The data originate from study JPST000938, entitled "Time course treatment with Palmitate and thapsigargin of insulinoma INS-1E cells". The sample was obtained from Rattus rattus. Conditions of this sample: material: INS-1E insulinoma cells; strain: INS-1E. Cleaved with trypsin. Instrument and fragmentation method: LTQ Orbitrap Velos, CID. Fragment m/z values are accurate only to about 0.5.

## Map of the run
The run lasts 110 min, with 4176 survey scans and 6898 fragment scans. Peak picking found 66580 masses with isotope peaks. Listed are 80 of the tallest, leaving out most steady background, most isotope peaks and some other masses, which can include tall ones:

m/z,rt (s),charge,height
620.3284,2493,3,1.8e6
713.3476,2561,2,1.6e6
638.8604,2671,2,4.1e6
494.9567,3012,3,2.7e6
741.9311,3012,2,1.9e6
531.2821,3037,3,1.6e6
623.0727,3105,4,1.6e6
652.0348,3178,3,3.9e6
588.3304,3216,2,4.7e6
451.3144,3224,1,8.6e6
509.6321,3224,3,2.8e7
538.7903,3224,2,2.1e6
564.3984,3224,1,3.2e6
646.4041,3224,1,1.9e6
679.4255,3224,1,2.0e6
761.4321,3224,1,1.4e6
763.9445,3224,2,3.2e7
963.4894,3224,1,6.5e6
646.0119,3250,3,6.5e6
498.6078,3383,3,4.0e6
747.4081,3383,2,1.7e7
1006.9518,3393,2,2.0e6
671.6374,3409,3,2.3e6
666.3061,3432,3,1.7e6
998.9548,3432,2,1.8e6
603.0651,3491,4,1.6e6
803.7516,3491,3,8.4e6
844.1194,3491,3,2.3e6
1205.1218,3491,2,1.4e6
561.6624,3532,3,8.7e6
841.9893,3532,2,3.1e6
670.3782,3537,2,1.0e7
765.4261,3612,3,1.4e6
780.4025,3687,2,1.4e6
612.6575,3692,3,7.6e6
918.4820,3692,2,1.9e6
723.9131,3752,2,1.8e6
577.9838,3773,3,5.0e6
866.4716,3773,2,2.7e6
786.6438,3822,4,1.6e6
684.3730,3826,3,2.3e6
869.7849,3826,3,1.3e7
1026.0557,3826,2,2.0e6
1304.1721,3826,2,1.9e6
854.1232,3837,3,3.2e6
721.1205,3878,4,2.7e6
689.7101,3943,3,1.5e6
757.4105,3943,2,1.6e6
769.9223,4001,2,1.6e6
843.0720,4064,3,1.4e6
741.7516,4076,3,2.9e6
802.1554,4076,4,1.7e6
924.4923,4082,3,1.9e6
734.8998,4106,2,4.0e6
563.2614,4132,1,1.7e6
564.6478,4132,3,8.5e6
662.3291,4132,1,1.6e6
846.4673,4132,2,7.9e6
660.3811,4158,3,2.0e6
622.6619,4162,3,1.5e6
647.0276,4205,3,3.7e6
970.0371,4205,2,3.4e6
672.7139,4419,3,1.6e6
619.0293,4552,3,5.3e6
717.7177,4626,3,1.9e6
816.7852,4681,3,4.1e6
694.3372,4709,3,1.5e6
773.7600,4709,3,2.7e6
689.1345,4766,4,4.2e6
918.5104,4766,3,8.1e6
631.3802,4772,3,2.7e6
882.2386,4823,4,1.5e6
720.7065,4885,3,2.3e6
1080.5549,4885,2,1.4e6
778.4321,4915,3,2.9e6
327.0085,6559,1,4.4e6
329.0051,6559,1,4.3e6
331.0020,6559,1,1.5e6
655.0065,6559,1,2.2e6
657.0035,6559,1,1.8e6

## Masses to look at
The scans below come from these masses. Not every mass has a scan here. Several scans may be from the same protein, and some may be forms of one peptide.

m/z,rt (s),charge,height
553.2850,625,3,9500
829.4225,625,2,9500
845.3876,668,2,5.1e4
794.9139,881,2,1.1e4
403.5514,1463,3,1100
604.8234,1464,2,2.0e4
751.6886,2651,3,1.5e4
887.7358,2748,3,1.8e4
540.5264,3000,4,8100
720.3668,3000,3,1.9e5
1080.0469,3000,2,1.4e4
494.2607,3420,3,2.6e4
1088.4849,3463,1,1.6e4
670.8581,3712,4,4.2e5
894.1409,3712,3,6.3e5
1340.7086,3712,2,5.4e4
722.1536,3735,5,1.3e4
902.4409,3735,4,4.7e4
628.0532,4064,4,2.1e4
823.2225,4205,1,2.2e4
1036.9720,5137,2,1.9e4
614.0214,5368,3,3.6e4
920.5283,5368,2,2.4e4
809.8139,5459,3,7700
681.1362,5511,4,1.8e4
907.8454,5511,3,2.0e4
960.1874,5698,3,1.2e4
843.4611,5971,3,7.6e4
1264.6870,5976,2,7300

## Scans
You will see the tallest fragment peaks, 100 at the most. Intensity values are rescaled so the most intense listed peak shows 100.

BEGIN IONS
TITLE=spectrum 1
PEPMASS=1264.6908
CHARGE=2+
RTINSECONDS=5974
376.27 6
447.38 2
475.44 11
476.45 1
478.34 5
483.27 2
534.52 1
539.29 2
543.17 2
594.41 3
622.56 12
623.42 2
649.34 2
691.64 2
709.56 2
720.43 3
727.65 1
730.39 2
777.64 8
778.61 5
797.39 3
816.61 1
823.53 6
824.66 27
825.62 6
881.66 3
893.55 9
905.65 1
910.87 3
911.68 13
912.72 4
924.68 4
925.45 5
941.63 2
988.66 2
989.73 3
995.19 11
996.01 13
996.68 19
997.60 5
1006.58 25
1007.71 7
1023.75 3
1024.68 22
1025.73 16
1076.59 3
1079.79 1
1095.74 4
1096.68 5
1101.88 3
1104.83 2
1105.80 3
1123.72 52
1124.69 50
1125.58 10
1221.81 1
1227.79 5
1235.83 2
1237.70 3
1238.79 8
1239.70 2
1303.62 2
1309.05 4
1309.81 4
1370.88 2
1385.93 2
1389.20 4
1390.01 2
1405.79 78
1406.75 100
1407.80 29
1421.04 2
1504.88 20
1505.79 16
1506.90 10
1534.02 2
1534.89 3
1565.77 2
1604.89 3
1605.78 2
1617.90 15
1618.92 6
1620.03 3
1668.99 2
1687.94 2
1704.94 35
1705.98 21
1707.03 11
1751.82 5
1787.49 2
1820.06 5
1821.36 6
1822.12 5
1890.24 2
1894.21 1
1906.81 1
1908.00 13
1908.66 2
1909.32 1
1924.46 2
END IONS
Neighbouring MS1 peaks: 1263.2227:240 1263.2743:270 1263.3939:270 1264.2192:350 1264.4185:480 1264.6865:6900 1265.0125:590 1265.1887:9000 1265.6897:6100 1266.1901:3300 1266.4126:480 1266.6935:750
Ion assignments: 376.27 is b1; 475.44 is b2; 476.45 is b2 13C; 478.34 is y4; 594.41 is a3; 622.56 is b3; 623.42 is b3 13C; 709.56 is b4; 720.43 is y6; 777.64 is y7; 778.61 is y7 13C; 824.66 is b5; 825.62 is b5 13C; 893.55 is b6-H2O; 910.87 is y17++; 911.68 is b6; 912.72 is b6 13C; 924.68 is y8; 996.68 is a7; 1006.58 is b7-H2O; 1007.71 is b7-H2O 13C; 1024.68 is b7; 1025.73 is b7 13C; 1095.74 is a8; 1105.80 is b8-H2O; 1123.72 is b8; 1124.69 is y10; 1125.58 is y10 13C; 1237.70 is y11; 1405.79 is y13; 1504.88 is y14; 1505.79 is y14 13C; 1604.89 is b13; 1605.78 is b13 13C; 1617.90 is y15; 1618.92 is y15 13C; 1704.94 is y16; 1705.98 is y16 13C; 1820.06 is y17
Matches:
1. (itraq8)-AVFSDSLVPALEAFGLEGVFR - 99%
Protein: 2',5'-phosphodiesterase 12 (Pde12, Q6AXQ5, Rattus norvegicus)

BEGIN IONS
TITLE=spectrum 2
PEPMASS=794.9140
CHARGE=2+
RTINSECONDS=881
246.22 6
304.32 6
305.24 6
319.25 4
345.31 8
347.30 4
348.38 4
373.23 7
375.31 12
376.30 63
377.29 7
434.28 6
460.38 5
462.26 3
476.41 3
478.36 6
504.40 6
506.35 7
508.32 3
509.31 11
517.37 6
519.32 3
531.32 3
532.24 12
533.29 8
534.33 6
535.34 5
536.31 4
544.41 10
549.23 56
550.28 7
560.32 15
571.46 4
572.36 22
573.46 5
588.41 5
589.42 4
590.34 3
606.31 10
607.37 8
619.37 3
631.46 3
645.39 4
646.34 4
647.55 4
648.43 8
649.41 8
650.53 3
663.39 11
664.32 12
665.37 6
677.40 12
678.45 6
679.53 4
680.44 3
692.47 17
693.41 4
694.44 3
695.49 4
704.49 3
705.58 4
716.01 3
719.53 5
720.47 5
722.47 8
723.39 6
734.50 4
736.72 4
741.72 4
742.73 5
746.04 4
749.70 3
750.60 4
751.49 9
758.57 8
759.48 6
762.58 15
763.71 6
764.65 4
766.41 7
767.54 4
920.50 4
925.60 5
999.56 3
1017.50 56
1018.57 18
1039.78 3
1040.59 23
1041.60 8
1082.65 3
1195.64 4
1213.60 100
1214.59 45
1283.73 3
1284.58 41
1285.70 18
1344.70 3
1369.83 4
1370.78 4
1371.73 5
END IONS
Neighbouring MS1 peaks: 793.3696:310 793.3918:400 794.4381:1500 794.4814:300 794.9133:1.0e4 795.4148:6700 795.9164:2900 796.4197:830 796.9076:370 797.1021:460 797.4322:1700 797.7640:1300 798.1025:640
Ion assignments: 246.22 is y2; 375.31 is y3; 376.30 is b1; 377.29 is b1 13C; 462.26 is y4; 509.31 is y10++; 531.32 is y5-H2O; 532.24 is y5-NH3; 544.41 is a3; 549.23 is y5; 550.28 is y5 13C; 572.36 is b3; 573.46 is b3 13C; 646.34 is y6-H2O; 664.32 is y6; 665.37 is y6 13C; 920.50 is y9; 925.60 is b7; 999.56 is y10-H2O; 1017.50 is y10; 1018.57 is y10 13C; 1040.59 is b8; 1041.60 is b8 13C; 1195.64 is y12-H2O; 1213.60 is y12
Matches:
1. (itraq8)-APVPGAQN(deam)SSEAR - 99%
Protein: Stomatin-like protein 2, mitochondrial (Stoml2, Q4FZT0, Rattus norvegicus)

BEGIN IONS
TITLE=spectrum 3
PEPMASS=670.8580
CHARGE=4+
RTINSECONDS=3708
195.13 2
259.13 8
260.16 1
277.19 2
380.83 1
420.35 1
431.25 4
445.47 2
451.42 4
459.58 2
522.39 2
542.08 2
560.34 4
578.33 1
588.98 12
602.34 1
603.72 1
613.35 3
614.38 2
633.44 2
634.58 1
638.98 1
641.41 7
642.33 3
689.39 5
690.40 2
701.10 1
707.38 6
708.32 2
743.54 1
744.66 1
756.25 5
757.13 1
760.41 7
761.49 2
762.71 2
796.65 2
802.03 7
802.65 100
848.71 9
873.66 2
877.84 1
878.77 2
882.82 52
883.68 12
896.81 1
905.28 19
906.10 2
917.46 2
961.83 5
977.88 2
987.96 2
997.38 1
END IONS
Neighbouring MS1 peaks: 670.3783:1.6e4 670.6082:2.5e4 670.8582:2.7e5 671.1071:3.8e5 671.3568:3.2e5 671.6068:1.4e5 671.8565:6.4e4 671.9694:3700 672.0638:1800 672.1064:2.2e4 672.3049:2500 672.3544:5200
Ion assignments: 259.13 is b2-H2O; 451.42 is y1; 560.34 is b5; 588.98 is y11+++; 689.39 is b6-H2O; 690.40 is b6-H2O 13C; 707.38 is b6; 708.32 is b6 13C; 756.25 is y8++; 882.82 is y11++
Matches:
1. (ac)-SM(ox)PDAM(ox)PLPGVGEELK(itraq8)QAK(itraq8) - 90%
Protein: Adenosylhomocysteinase-like 1 (Ahcyl1, A0A8L2UQN5, Rattus norvegicus)

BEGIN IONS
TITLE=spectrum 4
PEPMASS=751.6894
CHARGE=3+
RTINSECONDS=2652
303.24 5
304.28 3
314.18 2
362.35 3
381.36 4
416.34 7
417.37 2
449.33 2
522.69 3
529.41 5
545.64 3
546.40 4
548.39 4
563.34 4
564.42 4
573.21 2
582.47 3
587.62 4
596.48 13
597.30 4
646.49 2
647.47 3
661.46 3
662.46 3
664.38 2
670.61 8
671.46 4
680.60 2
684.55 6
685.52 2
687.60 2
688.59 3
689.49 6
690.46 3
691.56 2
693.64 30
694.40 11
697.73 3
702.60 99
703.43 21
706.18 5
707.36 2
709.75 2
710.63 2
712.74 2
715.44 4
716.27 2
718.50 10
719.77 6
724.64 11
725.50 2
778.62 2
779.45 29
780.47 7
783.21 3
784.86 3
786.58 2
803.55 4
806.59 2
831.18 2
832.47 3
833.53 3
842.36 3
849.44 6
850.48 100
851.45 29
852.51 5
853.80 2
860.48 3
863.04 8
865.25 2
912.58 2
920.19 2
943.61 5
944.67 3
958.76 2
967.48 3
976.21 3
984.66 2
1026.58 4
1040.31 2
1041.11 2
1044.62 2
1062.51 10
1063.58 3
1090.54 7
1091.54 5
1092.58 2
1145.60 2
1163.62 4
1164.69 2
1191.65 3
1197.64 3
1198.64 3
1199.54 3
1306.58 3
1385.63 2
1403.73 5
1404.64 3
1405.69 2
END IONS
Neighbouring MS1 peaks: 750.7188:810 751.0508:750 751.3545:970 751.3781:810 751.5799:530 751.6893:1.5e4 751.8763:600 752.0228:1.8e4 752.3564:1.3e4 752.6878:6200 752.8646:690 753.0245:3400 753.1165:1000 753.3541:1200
Ion assignments: 303.24 is y2; 362.35 is b1; 416.34 is y3; 417.37 is y3 13C; 449.33 is b2; 529.41 is y4; 563.34 is b3; 596.48 is y10++; 664.38 is b4; 689.49 is y5; 690.46 is y5 13C; 693.64 is y12-H2O++; 702.60 is y12++; 779.45 is b5; 780.47 is b5 13C; 803.55 is y6; 832.47 is b6-H2O; 850.48 is b6; 851.45 is b6 13C; 860.48 is y7; 943.61 is y8; 944.67 is y8 13C; 1062.51 is b8; 1063.58 is b8 13C; 1090.54 is y9; 1091.54 is y9 13C; 1163.62 is b9; 1164.69 is b9 13C; 1191.65 is y10; 1306.58 is y11; 1403.73 is y12; 1404.64 is y12 13C
Matches:
1. (itraq8)-GSNTDAPDTM(ox)T(-h2o)GNC(cam)LLQR - 80%
2. (itraq8)-GSNTDAPDT(-h2o)M(ox)TGNC(cam)LLQR - 5%
Protein: Rabankyrin-5 (Ankfy1, D4A1J6, Rattus norvegicus)

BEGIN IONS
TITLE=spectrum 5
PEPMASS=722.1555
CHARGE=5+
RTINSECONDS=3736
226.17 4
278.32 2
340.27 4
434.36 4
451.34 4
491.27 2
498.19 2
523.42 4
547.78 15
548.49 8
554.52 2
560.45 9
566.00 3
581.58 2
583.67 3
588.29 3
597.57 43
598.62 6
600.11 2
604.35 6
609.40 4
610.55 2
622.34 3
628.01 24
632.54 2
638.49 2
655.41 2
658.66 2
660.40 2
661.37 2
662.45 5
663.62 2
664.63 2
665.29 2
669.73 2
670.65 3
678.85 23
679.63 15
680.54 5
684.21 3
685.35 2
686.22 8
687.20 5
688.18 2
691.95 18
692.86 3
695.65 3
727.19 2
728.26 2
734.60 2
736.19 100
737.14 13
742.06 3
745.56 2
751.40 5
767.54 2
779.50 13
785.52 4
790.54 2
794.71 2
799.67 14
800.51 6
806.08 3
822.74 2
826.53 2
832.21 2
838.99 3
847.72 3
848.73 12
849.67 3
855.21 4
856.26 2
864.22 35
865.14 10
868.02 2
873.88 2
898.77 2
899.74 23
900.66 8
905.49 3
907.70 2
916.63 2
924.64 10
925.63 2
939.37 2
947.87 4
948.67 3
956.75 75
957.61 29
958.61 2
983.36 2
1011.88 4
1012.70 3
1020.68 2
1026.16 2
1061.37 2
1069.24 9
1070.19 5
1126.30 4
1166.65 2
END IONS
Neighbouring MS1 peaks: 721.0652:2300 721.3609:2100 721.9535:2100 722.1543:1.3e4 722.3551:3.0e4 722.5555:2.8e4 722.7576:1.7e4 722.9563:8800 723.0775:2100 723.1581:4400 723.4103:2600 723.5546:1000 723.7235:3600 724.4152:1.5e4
Ion assignments: 434.36 is b1; 547.78 is b4++; 597.57 is b5++; 662.45 is b3; 663.62 is b3 13C; 678.85 is b6++; 736.19 is b7++; 799.67 is y12++ or y19-H2O+++; 848.73 is b9++; 864.22 is y13++; 899.74 is y14++; 956.75 is y15++; 1069.24 is y17++
Matches:
1. (itraq8)-ELDK(itraq8)VYNPQNAEDDM(ox)IEM(ox)EEERLR - 99%
Protein: Nucleobindin-2 (Nucb2, Q9JI85, Rattus norvegicus)

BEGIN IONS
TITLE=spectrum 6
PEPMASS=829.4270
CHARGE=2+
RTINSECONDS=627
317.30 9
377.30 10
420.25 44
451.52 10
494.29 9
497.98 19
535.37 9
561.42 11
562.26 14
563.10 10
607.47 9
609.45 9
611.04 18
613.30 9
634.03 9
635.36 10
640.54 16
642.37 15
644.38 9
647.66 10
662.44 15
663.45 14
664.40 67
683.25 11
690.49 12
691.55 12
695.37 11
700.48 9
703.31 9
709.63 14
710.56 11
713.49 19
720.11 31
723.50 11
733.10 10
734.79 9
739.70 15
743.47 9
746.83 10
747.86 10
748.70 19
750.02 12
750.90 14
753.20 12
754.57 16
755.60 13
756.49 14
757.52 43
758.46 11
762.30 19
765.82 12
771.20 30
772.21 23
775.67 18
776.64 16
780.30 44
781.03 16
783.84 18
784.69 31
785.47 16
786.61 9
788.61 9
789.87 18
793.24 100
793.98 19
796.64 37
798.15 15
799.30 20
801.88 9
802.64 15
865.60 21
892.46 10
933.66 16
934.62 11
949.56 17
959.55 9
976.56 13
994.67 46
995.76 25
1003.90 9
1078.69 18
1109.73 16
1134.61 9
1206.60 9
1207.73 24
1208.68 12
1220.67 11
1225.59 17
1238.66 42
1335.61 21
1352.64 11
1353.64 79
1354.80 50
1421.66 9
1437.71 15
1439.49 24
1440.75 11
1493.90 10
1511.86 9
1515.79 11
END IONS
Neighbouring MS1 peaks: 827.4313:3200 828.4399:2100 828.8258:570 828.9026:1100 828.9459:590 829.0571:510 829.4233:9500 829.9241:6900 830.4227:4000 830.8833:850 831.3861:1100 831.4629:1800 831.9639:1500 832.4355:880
Ion assignments: 420.25 is b1; 451.52 is y1; 497.98 is y5++; 664.40 is b3; 709.63 is y3; 865.60 is y4; 949.56 is b5; 994.67 is y5; 995.76 is y5 13C; 1109.73 is y6; 1220.67 is y7-H2O; 1238.66 is y7
Matches:
1. (itraq8)-DEDEREEK(itraq8) - 99%
Protein: DNA (cytosine-5)-methyltransferase 1 (Dnmt1, Q9Z330, Rattus norvegicus)

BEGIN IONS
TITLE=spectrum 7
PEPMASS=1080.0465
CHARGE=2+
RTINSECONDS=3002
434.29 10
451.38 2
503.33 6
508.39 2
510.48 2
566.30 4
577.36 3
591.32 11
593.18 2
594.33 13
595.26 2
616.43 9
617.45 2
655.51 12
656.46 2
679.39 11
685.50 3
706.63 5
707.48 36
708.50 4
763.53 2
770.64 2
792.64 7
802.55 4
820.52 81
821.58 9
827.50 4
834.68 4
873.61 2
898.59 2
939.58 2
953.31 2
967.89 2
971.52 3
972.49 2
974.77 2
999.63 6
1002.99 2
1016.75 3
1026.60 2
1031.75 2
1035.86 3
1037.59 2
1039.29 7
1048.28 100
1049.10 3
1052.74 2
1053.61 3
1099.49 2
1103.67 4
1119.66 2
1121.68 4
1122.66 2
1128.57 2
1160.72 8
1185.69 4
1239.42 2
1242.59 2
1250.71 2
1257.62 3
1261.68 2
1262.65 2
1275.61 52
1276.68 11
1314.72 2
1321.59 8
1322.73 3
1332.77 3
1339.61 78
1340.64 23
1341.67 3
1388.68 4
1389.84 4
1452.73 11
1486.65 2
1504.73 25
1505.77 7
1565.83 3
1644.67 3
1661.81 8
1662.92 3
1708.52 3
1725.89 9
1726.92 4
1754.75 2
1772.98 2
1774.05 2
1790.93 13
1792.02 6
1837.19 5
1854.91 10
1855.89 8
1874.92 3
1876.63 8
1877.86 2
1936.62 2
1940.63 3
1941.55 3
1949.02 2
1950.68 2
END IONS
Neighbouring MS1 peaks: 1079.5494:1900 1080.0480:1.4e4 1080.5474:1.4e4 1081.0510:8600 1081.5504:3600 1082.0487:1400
Ion assignments: 434.29 is b1; 451.38 is y1; 508.39 is y2; 566.30 is a2; 594.33 is b2; 595.26 is b2 13C; 655.51 is y3; 656.46 is y3 13C; 679.39 is a3; 707.48 is b3; 708.50 is b3 13C; 792.64 is a4; 802.55 is b4-H2O; 820.52 is b4; 821.58 is b4 13C; 827.50 is y5; 898.59 is y6; 999.63 is y7; 1160.72 is b8; 1185.69 is y9; 1261.68 is b9; 1262.65 is b9 13C; 1314.72 is b10-H2O; 1321.59 is y11-H2O; 1332.77 is b10; 1339.61 is y11; 1340.64 is y11 13C; 1389.84 is b11; 1452.73 is y12; 1504.73 is b12; 1505.77 is b12 13C; 1565.83 is y13; 1725.89 is y14; 1726.92 is y14 13C
Matches:
1. (itraq8)-EC(cam)ILPGGETAGDM(ox)GK(itraq8) - 99%
Protein: DNA mismatch repair protein Msh2 (Msh2, P54275, Rattus norvegicus)

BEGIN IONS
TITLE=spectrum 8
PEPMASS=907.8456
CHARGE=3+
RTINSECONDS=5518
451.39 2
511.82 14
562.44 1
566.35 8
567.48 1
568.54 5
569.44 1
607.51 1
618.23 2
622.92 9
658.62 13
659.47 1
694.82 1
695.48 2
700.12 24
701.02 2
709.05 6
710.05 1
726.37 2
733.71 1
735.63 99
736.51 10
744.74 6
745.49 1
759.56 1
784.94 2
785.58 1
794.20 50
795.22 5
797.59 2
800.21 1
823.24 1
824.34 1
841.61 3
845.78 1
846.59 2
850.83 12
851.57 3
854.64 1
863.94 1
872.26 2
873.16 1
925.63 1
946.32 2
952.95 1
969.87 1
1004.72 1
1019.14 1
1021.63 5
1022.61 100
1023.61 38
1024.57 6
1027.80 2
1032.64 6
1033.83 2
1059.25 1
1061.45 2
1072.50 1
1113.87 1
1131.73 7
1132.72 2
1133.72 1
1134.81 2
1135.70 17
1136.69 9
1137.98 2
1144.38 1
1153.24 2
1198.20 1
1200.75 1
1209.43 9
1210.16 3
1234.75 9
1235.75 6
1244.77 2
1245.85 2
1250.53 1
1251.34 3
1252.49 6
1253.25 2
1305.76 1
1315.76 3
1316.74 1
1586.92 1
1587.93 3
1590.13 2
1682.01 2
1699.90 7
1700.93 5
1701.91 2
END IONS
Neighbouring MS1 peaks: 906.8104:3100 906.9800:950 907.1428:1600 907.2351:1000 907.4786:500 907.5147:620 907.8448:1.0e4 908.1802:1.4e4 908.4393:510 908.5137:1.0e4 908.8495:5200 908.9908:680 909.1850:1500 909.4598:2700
Ion assignments: 511.82 is y5++; 566.35 is b8++; 568.54 is y6++; 622.92 is b9++; 658.62 is b10++; 700.12 is b11-H2O++; 709.05 is b11++; 735.63 is b12-H2O++; 744.74 is b12++; 794.20 is b13++; 797.59 is y3; 841.61 is b14-H2O++; 846.59 is b5; 850.83 is b14++; 1022.61 is y5; 1023.61 is y5 13C; 1032.64 is b7; 1033.83 is b7 13C; 1131.73 is b8; 1132.72 is b8 13C; 1135.70 is y6; 1136.69 is y6 13C; 1234.75 is y7; 1235.75 is y7 13C; 1244.77 is b9; 1245.85 is b9 13C; 1315.76 is b10; 1316.74 is b10 13C; 1682.01 is b14-H2O; 1699.90 is b14; 1700.93 is b14 13C
Matches:
1. (itraq8)-EIADLGEVLATAVIPQW(diox)QK(itraq8) - 90%
Protein: Alanine--tRNA ligase, cytoplasmic (Aars1, P50475, Rattus norvegicus)

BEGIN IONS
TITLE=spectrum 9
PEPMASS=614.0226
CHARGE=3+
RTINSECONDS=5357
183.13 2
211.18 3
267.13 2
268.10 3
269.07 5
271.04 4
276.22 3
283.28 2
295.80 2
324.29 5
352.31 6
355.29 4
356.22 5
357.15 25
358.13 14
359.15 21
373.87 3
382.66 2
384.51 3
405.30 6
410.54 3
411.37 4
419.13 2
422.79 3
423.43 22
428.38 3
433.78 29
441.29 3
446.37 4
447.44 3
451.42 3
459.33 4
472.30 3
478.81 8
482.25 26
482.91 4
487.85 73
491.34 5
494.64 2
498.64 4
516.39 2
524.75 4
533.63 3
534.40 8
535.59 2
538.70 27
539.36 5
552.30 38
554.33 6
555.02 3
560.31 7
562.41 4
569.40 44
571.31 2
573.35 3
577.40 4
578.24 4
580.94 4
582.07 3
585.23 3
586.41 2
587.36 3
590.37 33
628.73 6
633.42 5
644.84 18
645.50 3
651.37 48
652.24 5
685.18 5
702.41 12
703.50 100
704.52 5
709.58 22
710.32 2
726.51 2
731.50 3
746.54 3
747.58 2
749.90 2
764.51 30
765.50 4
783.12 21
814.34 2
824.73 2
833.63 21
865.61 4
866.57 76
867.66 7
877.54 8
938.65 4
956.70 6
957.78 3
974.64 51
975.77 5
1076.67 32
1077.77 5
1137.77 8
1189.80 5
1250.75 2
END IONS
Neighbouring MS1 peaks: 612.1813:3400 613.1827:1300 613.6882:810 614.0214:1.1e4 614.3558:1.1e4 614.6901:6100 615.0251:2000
Ion assignments: 276.22 is y2; 405.30 is y3-H2O; 423.43 is y3; 433.78 is b5++; 478.81 is y8-H2O++; 482.25 is b6++; 487.85 is y8++; 491.34 is b2; 538.70 is b7++; 552.30 is y4; 562.41 is a3; 569.40 is y9++; 590.37 is b3; 633.42 is y5-H2O; 644.84 is b9++; 651.37 is y5; 652.24 is y5 13C; 702.41 is y12-NH3++ or y12-H2O++; 703.50 is b4; 704.52 is b4 13C; 709.58 is b10++; 764.51 is y6; 765.50 is y6 13C; 783.12 is b11++; 833.63 is b12++; 866.57 is b5; 867.66 is b5 13C; 877.54 is y7; 974.64 is y8; 975.77 is y8 13C; 1076.67 is b7; 1077.77 is b7 13C; 1137.77 is y9; 1189.80 is b8; 1250.75 is y10
Matches:
1. (itraq8)-DAVIYPILVEFTR - 99%
Protein: Hypoxia up-regulated protein 1 (Hyou1, Q63617, Rattus norvegicus)

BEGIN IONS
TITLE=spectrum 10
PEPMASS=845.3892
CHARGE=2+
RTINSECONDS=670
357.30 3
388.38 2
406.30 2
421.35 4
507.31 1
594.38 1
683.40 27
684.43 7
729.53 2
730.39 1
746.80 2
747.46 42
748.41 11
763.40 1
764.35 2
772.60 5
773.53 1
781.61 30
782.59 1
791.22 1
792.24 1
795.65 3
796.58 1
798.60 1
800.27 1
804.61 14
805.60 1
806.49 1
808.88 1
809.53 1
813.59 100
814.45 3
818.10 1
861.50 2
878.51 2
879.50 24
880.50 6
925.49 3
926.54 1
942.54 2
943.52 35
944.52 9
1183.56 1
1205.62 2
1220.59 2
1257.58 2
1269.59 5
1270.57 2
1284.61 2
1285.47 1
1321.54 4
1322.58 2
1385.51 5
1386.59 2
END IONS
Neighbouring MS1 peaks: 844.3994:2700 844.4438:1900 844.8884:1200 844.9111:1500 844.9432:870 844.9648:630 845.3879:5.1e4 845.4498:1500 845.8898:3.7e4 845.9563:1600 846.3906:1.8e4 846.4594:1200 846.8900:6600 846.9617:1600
Ion assignments: 421.35 is y3; 747.46 is y6; 748.41 is y6 13C; 925.49 is b6-H2O; 926.54 is b6-H2O 13C; 943.52 is b6; 944.52 is b6 13C; 1269.59 is b9; 1270.57 is b9 13C; 1284.61 is y11; 1285.47 is y11 13C
Matches:
1. (itraq8)-TTSSM(ox)DPNDM(ox)VR - 90%
Protein: Serine/threonine-protein kinase MARK1 (Mark1, O08678, Rattus norvegicus)

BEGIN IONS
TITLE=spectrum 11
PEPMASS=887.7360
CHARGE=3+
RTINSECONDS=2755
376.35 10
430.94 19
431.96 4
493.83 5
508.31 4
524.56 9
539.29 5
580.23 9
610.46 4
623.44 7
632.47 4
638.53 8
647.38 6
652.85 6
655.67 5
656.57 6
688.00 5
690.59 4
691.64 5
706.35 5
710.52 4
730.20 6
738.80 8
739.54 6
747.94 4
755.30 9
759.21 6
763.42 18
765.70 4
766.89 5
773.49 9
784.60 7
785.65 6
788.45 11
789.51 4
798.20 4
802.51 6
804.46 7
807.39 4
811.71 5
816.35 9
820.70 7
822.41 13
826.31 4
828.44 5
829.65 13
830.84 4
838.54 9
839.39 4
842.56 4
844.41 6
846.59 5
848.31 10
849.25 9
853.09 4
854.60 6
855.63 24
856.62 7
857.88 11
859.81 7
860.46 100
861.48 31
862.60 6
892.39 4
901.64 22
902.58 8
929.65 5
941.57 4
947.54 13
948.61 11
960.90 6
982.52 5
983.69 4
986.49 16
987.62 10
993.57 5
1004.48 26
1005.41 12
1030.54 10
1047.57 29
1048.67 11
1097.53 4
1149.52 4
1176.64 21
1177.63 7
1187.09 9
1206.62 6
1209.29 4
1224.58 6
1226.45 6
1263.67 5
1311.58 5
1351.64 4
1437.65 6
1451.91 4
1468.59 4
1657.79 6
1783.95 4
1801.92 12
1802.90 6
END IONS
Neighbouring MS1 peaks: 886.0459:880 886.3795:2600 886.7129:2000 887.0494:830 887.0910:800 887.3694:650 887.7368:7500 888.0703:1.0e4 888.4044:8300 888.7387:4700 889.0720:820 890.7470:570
Ion assignments: 376.35 is b1; 430.94 is y7++; 508.31 is y3; 524.56 is b8++; 656.57 is y12++; 690.59 is b4; 706.35 is y5; 747.94 is b13++; 763.42 is y6; 804.46 is b5; 829.65 is b14++; 860.46 is y7; 861.48 is y7 13C; 901.64 is b16++; 947.54 is y8; 986.49 is y19++ or y9-H2O; 1004.48 is y9; 1005.41 is y9 13C; 1030.54 is b8-NH3; 1047.57 is b8; 1048.67 is b8 13C; 1176.64 is b9; 1206.62 is y11-H2O; 1224.58 is y11; 1263.67 is b10; 1311.58 is y12; 1657.79 is b14; 1801.92 is b16; 1802.90 is b16 13C
Matches:
1. (itraq8)-AAENNSGVESSSGYGSPGPTW(diox)DR - 85%
Protein: ATP-dependent RNA helicase A (Dhx9, A0A8I6ABZ7, Rattus norvegicus)

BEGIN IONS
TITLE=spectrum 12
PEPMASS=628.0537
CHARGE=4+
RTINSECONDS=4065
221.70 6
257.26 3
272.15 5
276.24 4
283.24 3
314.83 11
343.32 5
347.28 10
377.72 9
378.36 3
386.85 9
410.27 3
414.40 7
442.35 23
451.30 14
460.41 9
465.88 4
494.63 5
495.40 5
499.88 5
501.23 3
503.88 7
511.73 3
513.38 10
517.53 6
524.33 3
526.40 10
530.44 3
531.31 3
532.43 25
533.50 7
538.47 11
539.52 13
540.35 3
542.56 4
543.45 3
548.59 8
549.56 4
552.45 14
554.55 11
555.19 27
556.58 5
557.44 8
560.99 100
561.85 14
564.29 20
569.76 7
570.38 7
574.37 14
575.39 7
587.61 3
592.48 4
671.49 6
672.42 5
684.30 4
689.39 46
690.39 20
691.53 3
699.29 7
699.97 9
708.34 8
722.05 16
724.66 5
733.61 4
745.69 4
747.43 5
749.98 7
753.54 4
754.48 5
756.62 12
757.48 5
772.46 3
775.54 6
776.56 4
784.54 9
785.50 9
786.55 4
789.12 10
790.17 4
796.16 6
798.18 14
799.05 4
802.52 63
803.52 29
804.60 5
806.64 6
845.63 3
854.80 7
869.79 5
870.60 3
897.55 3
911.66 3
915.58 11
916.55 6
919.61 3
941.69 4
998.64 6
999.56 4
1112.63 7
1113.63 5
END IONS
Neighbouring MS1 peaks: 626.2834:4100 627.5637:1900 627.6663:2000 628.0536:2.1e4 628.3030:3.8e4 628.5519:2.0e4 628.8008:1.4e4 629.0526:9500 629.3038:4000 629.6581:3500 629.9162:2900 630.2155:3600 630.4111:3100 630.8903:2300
Ion assignments: nothing assigned
Matches: none found

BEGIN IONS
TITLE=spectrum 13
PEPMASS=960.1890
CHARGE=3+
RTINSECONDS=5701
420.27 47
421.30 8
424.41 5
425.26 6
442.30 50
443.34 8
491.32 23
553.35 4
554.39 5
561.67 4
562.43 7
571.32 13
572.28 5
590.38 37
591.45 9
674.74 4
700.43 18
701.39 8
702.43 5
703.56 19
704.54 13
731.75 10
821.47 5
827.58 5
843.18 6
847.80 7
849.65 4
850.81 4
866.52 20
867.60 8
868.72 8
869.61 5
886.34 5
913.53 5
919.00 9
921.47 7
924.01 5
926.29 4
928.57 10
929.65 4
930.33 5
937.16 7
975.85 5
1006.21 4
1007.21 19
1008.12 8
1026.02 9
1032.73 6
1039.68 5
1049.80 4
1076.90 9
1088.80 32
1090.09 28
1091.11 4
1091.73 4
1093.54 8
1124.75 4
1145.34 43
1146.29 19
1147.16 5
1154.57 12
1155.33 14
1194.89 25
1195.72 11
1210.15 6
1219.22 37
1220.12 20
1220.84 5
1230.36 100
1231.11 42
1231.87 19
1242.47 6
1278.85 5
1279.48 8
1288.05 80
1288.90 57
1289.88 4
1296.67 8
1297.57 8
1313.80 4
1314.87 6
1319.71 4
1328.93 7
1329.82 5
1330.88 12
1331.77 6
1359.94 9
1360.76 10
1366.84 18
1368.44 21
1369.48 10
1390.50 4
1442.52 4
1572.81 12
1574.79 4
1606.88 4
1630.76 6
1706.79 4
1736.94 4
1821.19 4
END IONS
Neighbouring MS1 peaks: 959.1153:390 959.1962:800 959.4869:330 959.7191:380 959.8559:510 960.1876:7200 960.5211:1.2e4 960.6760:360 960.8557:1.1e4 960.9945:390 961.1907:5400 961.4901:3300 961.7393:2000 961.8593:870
Compared with scan 9, this peptide measures about 1038.50 Da heavier. The peaks in common include that scan's b2, b3, b4 and b5. Shifted by that mass, divided by the ion's charge: scan 9's y8++ to 1007.21 (y17++ here), y9++ to 1088.80 (y18++ here).
Ion assignments: 420.27 is b1; 421.30 is b1 13C; 425.26 is y4-NH3; 442.30 is y4; 443.34 is y4 13C; 491.32 is b2; 553.35 is y5-H2O; 554.39 is y5-NH3; 562.43 is a3; 571.32 is y5; 590.38 is b3; 591.45 is b3 13C; 700.43 is y6; 701.39 is y6 13C; 703.56 is b4; 731.75 is y12++; 866.52 is b5; 867.60 is b5 13C; 928.57 is y8; 929.65 is y8 13C; 1007.21 is y17++; 1026.02 is b15++; 1088.80 is y18++; 1090.09 is b16++; 1145.34 is y19++; 1154.57 is b17++; 1194.89 is y20++; 1219.22 is b18++; 1230.36 is y21++; 1572.81 is y13-H2O
Matches:
1. (itraq8)-DAVIYPILVEFTREVEEEPGLR - 99%
Protein: Hypoxia up-regulated protein 1 (Hyou1, Q63617, Rattus norvegicus)

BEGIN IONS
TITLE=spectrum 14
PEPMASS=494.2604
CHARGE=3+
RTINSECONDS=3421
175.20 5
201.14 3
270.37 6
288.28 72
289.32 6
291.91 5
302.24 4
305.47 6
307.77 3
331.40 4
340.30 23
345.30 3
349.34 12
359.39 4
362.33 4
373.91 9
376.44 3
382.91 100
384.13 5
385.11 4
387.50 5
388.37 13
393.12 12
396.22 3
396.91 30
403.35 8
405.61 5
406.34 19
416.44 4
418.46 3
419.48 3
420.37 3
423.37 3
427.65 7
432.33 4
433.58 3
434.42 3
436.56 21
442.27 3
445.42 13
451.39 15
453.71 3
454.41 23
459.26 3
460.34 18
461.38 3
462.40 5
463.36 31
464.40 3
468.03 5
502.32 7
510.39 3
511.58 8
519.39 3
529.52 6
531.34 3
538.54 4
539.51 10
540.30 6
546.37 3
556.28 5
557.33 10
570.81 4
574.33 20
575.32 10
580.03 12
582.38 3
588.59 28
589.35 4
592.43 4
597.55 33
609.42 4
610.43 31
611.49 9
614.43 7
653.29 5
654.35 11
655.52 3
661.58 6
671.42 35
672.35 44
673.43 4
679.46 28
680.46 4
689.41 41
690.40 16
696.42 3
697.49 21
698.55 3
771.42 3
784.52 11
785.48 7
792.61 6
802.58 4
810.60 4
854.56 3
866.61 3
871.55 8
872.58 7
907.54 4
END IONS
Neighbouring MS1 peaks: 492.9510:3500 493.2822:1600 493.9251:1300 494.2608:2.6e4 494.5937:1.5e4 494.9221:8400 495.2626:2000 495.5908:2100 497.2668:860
Ion assignments: 175.20 is y1; 288.28 is y2; 349.34 is b4++; 393.12 is y7++; 396.91 is b5-H2O++; 403.35 is y3; 406.34 is b1; 436.56 is y8++; 442.27 is y4-H2O; 445.42 is b6-H2O++ or b2-H2O; 454.41 is b6++; 460.34 is y4; 461.38 is y4 13C; 463.36 is b2; 464.40 is b2 13C; 557.33 is y5-NH3; 574.33 is y5; 575.32 is y5 13C; 582.38 is a3; 588.59 is b9-H2O++; 592.43 is b3-H2O; 597.55 is b9++; 610.43 is b3; 611.49 is b3 13C; 671.42 is y6; 679.46 is b4-H2O; 680.46 is b4-H2O 13C; 697.49 is b4; 698.55 is b4 13C; 784.52 is y7; 785.48 is y7 13C; 810.60 is b5; 871.55 is y8; 907.54 is b6
Matches:
1. (itraq8)-TGFSLD(-h2o)NGDLR - 70%
2. (itraq8)-TGFS(-h2o)LDNGDLR - 20%
Protein: NSFL1 cofactor p47 (Nsfl1c, O35987, Rattus norvegicus)

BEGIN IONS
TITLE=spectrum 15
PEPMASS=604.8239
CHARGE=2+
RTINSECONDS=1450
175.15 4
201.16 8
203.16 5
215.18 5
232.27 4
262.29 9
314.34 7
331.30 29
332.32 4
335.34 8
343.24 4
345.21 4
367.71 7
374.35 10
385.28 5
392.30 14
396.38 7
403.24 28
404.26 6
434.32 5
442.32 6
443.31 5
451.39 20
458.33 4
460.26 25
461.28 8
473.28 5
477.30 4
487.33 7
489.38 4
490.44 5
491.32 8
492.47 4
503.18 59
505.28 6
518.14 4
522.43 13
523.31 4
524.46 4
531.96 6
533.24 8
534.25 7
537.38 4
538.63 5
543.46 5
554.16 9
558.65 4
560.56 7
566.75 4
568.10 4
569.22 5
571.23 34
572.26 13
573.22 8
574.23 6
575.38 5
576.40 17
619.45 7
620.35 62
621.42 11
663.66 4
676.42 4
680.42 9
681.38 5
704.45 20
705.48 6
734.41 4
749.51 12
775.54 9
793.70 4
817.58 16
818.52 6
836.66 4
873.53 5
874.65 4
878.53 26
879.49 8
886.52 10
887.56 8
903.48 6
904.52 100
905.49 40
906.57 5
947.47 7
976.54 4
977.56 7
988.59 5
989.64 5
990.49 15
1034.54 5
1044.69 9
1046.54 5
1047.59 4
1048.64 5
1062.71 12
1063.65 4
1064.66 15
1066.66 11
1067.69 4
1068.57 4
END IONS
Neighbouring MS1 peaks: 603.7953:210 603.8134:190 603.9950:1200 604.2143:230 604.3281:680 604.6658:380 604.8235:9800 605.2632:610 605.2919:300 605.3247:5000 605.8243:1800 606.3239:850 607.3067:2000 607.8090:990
Ion assignments: 175.15 is y1; 215.18 is y2-NH3; 232.27 is y2; 331.30 is y3; 392.30 is b1; 442.32 is y4-H2O; 460.26 is y4; 461.28 is y4 13C; 487.33 is b2-H2O; 620.35 is b3; 621.42 is b3 13C; 704.45 is y6; 705.48 is y6 13C; 749.51 is b4; 817.58 is y7; 818.52 is y7 13C; 878.53 is b5; 879.49 is b5 13C; 977.56 is b6; 1034.54 is b7
Matches:
1. (itraq8)-SLDEEVGR - 99%
Protein: Envoplakin (Evpl, A6HKV2, Rattus norvegicus)

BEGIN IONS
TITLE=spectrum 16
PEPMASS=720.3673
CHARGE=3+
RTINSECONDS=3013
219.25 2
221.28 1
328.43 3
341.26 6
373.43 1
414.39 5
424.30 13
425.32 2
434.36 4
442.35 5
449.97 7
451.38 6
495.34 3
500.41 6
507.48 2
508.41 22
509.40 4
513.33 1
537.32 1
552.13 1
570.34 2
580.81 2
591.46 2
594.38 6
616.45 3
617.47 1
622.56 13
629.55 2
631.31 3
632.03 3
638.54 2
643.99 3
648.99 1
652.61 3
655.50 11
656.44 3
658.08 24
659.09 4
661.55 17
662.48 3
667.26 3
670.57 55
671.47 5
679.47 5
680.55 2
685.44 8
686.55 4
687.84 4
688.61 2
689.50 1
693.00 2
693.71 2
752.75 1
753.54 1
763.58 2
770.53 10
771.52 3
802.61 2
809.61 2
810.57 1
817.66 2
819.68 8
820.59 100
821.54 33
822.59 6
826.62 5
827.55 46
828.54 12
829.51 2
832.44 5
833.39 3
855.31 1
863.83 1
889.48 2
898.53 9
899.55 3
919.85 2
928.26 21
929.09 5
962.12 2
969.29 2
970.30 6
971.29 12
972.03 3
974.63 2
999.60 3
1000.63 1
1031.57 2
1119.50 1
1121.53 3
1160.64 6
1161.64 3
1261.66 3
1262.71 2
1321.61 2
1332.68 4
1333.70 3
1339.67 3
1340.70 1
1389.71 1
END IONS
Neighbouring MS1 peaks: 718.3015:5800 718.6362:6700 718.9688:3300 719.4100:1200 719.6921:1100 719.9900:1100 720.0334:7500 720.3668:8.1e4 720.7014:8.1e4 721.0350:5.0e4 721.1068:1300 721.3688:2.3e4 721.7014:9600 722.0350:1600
Same neutral mass as scan 7, in a different charge state and at about the same time. Recurring here: scan 7's b10, y1, y2, y3, y5, y6, y7 and y11.
Ion assignments: 414.39 is y5++; 451.38 is y1; 500.41 is y7++; 508.41 is y2; 509.40 is y2 13C; 594.38 is b2; 655.50 is y3; 656.44 is y3 13C; 658.08 is b10-H2O++; 661.55 is y11-H2O++; 670.57 is y11++; 679.47 is a3; 770.53 is y4; 771.52 is y4 13C; 820.59 is b4; 821.54 is b4 13C; 826.62 is b13++; 827.55 is y5; 828.54 is y5 13C; 898.53 is y6; 974.63 is b6; 999.60 is y7; 1000.63 is y7 13C; 1031.57 is b7; 1160.64 is b8; 1161.64 is b8 13C; 1261.66 is b9; 1262.71 is b9 13C; 1332.68 is b10; 1333.70 is b10 13C; 1339.67 is y11; 1340.70 is y11 13C
Matches:
1. (itraq8)-EC(cam)ILPGGETAGDM(ox)GK(itraq8) - 99%
Protein: DNA mismatch repair protein Msh2 (Msh2, P54275, Rattus norvegicus)

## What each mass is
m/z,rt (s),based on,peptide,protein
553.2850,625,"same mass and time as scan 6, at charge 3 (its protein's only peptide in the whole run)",(itraq8)-DEDEREEK(itraq8),Dnmt1 (rests on one peptide)
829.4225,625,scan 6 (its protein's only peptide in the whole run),(itraq8)-DEDEREEK(itraq8),Dnmt1 (rests on one peptide)
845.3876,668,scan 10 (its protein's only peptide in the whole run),(itraq8)-TTSSM(ox)DPNDM(ox)VR,Mark1 (rests on one peptide)
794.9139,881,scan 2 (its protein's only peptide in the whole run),(itraq8)-APVPGAQN(deam)SSEAR,Stoml2 (rests on one peptide)
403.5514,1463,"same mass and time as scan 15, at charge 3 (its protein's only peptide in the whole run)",(itraq8)-SLDEEVGR,Evpl (rests on one peptide)
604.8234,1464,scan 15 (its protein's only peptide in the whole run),(itraq8)-SLDEEVGR,Evpl (rests on one peptide)
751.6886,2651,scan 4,(itraq8)-GSNTDAPDTM(ox)T(-h2o)GNC(cam)LLQR (site uncertain),Ankfy1
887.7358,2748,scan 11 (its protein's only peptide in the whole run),(itraq8)-AAENNSGVESSSGYGSPGPTW(diox)DR,Dhx9 (rests on one peptide)
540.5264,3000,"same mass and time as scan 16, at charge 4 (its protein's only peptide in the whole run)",(itraq8)-EC(cam)ILPGGETAGDM(ox)GK(itraq8),Msh2 (rests on one peptide)
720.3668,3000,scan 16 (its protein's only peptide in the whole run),(itraq8)-EC(cam)ILPGGETAGDM(ox)GK(itraq8),Msh2 (rests on one peptide)
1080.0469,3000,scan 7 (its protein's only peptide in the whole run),(itraq8)-EC(cam)ILPGGETAGDM(ox)GK(itraq8),Msh2 (rests on one peptide)
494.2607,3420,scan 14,(itraq8)-TGFSLD(-h2o)NGDLR (site uncertain),Nsfl1c
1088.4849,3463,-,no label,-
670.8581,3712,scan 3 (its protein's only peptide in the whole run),(ac)-SM(ox)PDAM(ox)PLPGVGEELK(itraq8)QAK(itraq8),Ahcyl1 (rests on one peptide)
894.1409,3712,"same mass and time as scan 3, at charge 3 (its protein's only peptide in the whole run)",(ac)-SM(ox)PDAM(ox)PLPGVGEELK(itraq8)QAK(itraq8),Ahcyl1 (rests on one peptide)
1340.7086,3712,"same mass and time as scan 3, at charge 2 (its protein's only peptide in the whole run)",(ac)-SM(ox)PDAM(ox)PLPGVGEELK(itraq8)QAK(itraq8),Ahcyl1 (rests on one peptide)
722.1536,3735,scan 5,(itraq8)-ELDK(itraq8)VYNPQNAEDDM(ox)IEM(ox)EEERLR,Nucb2
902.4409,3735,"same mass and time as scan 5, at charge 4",(itraq8)-ELDK(itraq8)VYNPQNAEDDM(ox)IEM(ox)EEERLR,Nucb2
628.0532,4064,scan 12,no label,-
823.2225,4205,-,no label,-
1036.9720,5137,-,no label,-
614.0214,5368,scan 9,(itraq8)-DAVIYPILVEFTR,Hyou1
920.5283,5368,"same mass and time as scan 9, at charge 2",(itraq8)-DAVIYPILVEFTR,Hyou1
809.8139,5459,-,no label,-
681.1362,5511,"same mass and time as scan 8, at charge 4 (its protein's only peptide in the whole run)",(itraq8)-EIADLGEVLATAVIPQW(diox)QK(itraq8),Aars1 (rests on one peptide)
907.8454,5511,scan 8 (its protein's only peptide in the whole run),(itraq8)-EIADLGEVLATAVIPQW(diox)QK(itraq8),Aars1 (rests on one peptide)
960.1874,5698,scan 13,(itraq8)-DAVIYPILVEFTREVEEEPGLR,Hyou1
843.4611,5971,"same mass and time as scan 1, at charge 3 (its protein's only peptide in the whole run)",(itraq8)-AVFSDSLVPALEAFGLEGVFR,Pde12 (rests on one peptide)
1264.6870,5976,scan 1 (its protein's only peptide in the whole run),(itraq8)-AVFSDSLVPALEAFGLEGVFR,Pde12 (rests on one peptide)

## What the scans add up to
- Scans 9 and 13: 2 peptides of Hypoxia up-regulated protein 1 (Hyou1, Q63617, Rattus norvegicus). These scans cover residues 439-460 of its 999 residues.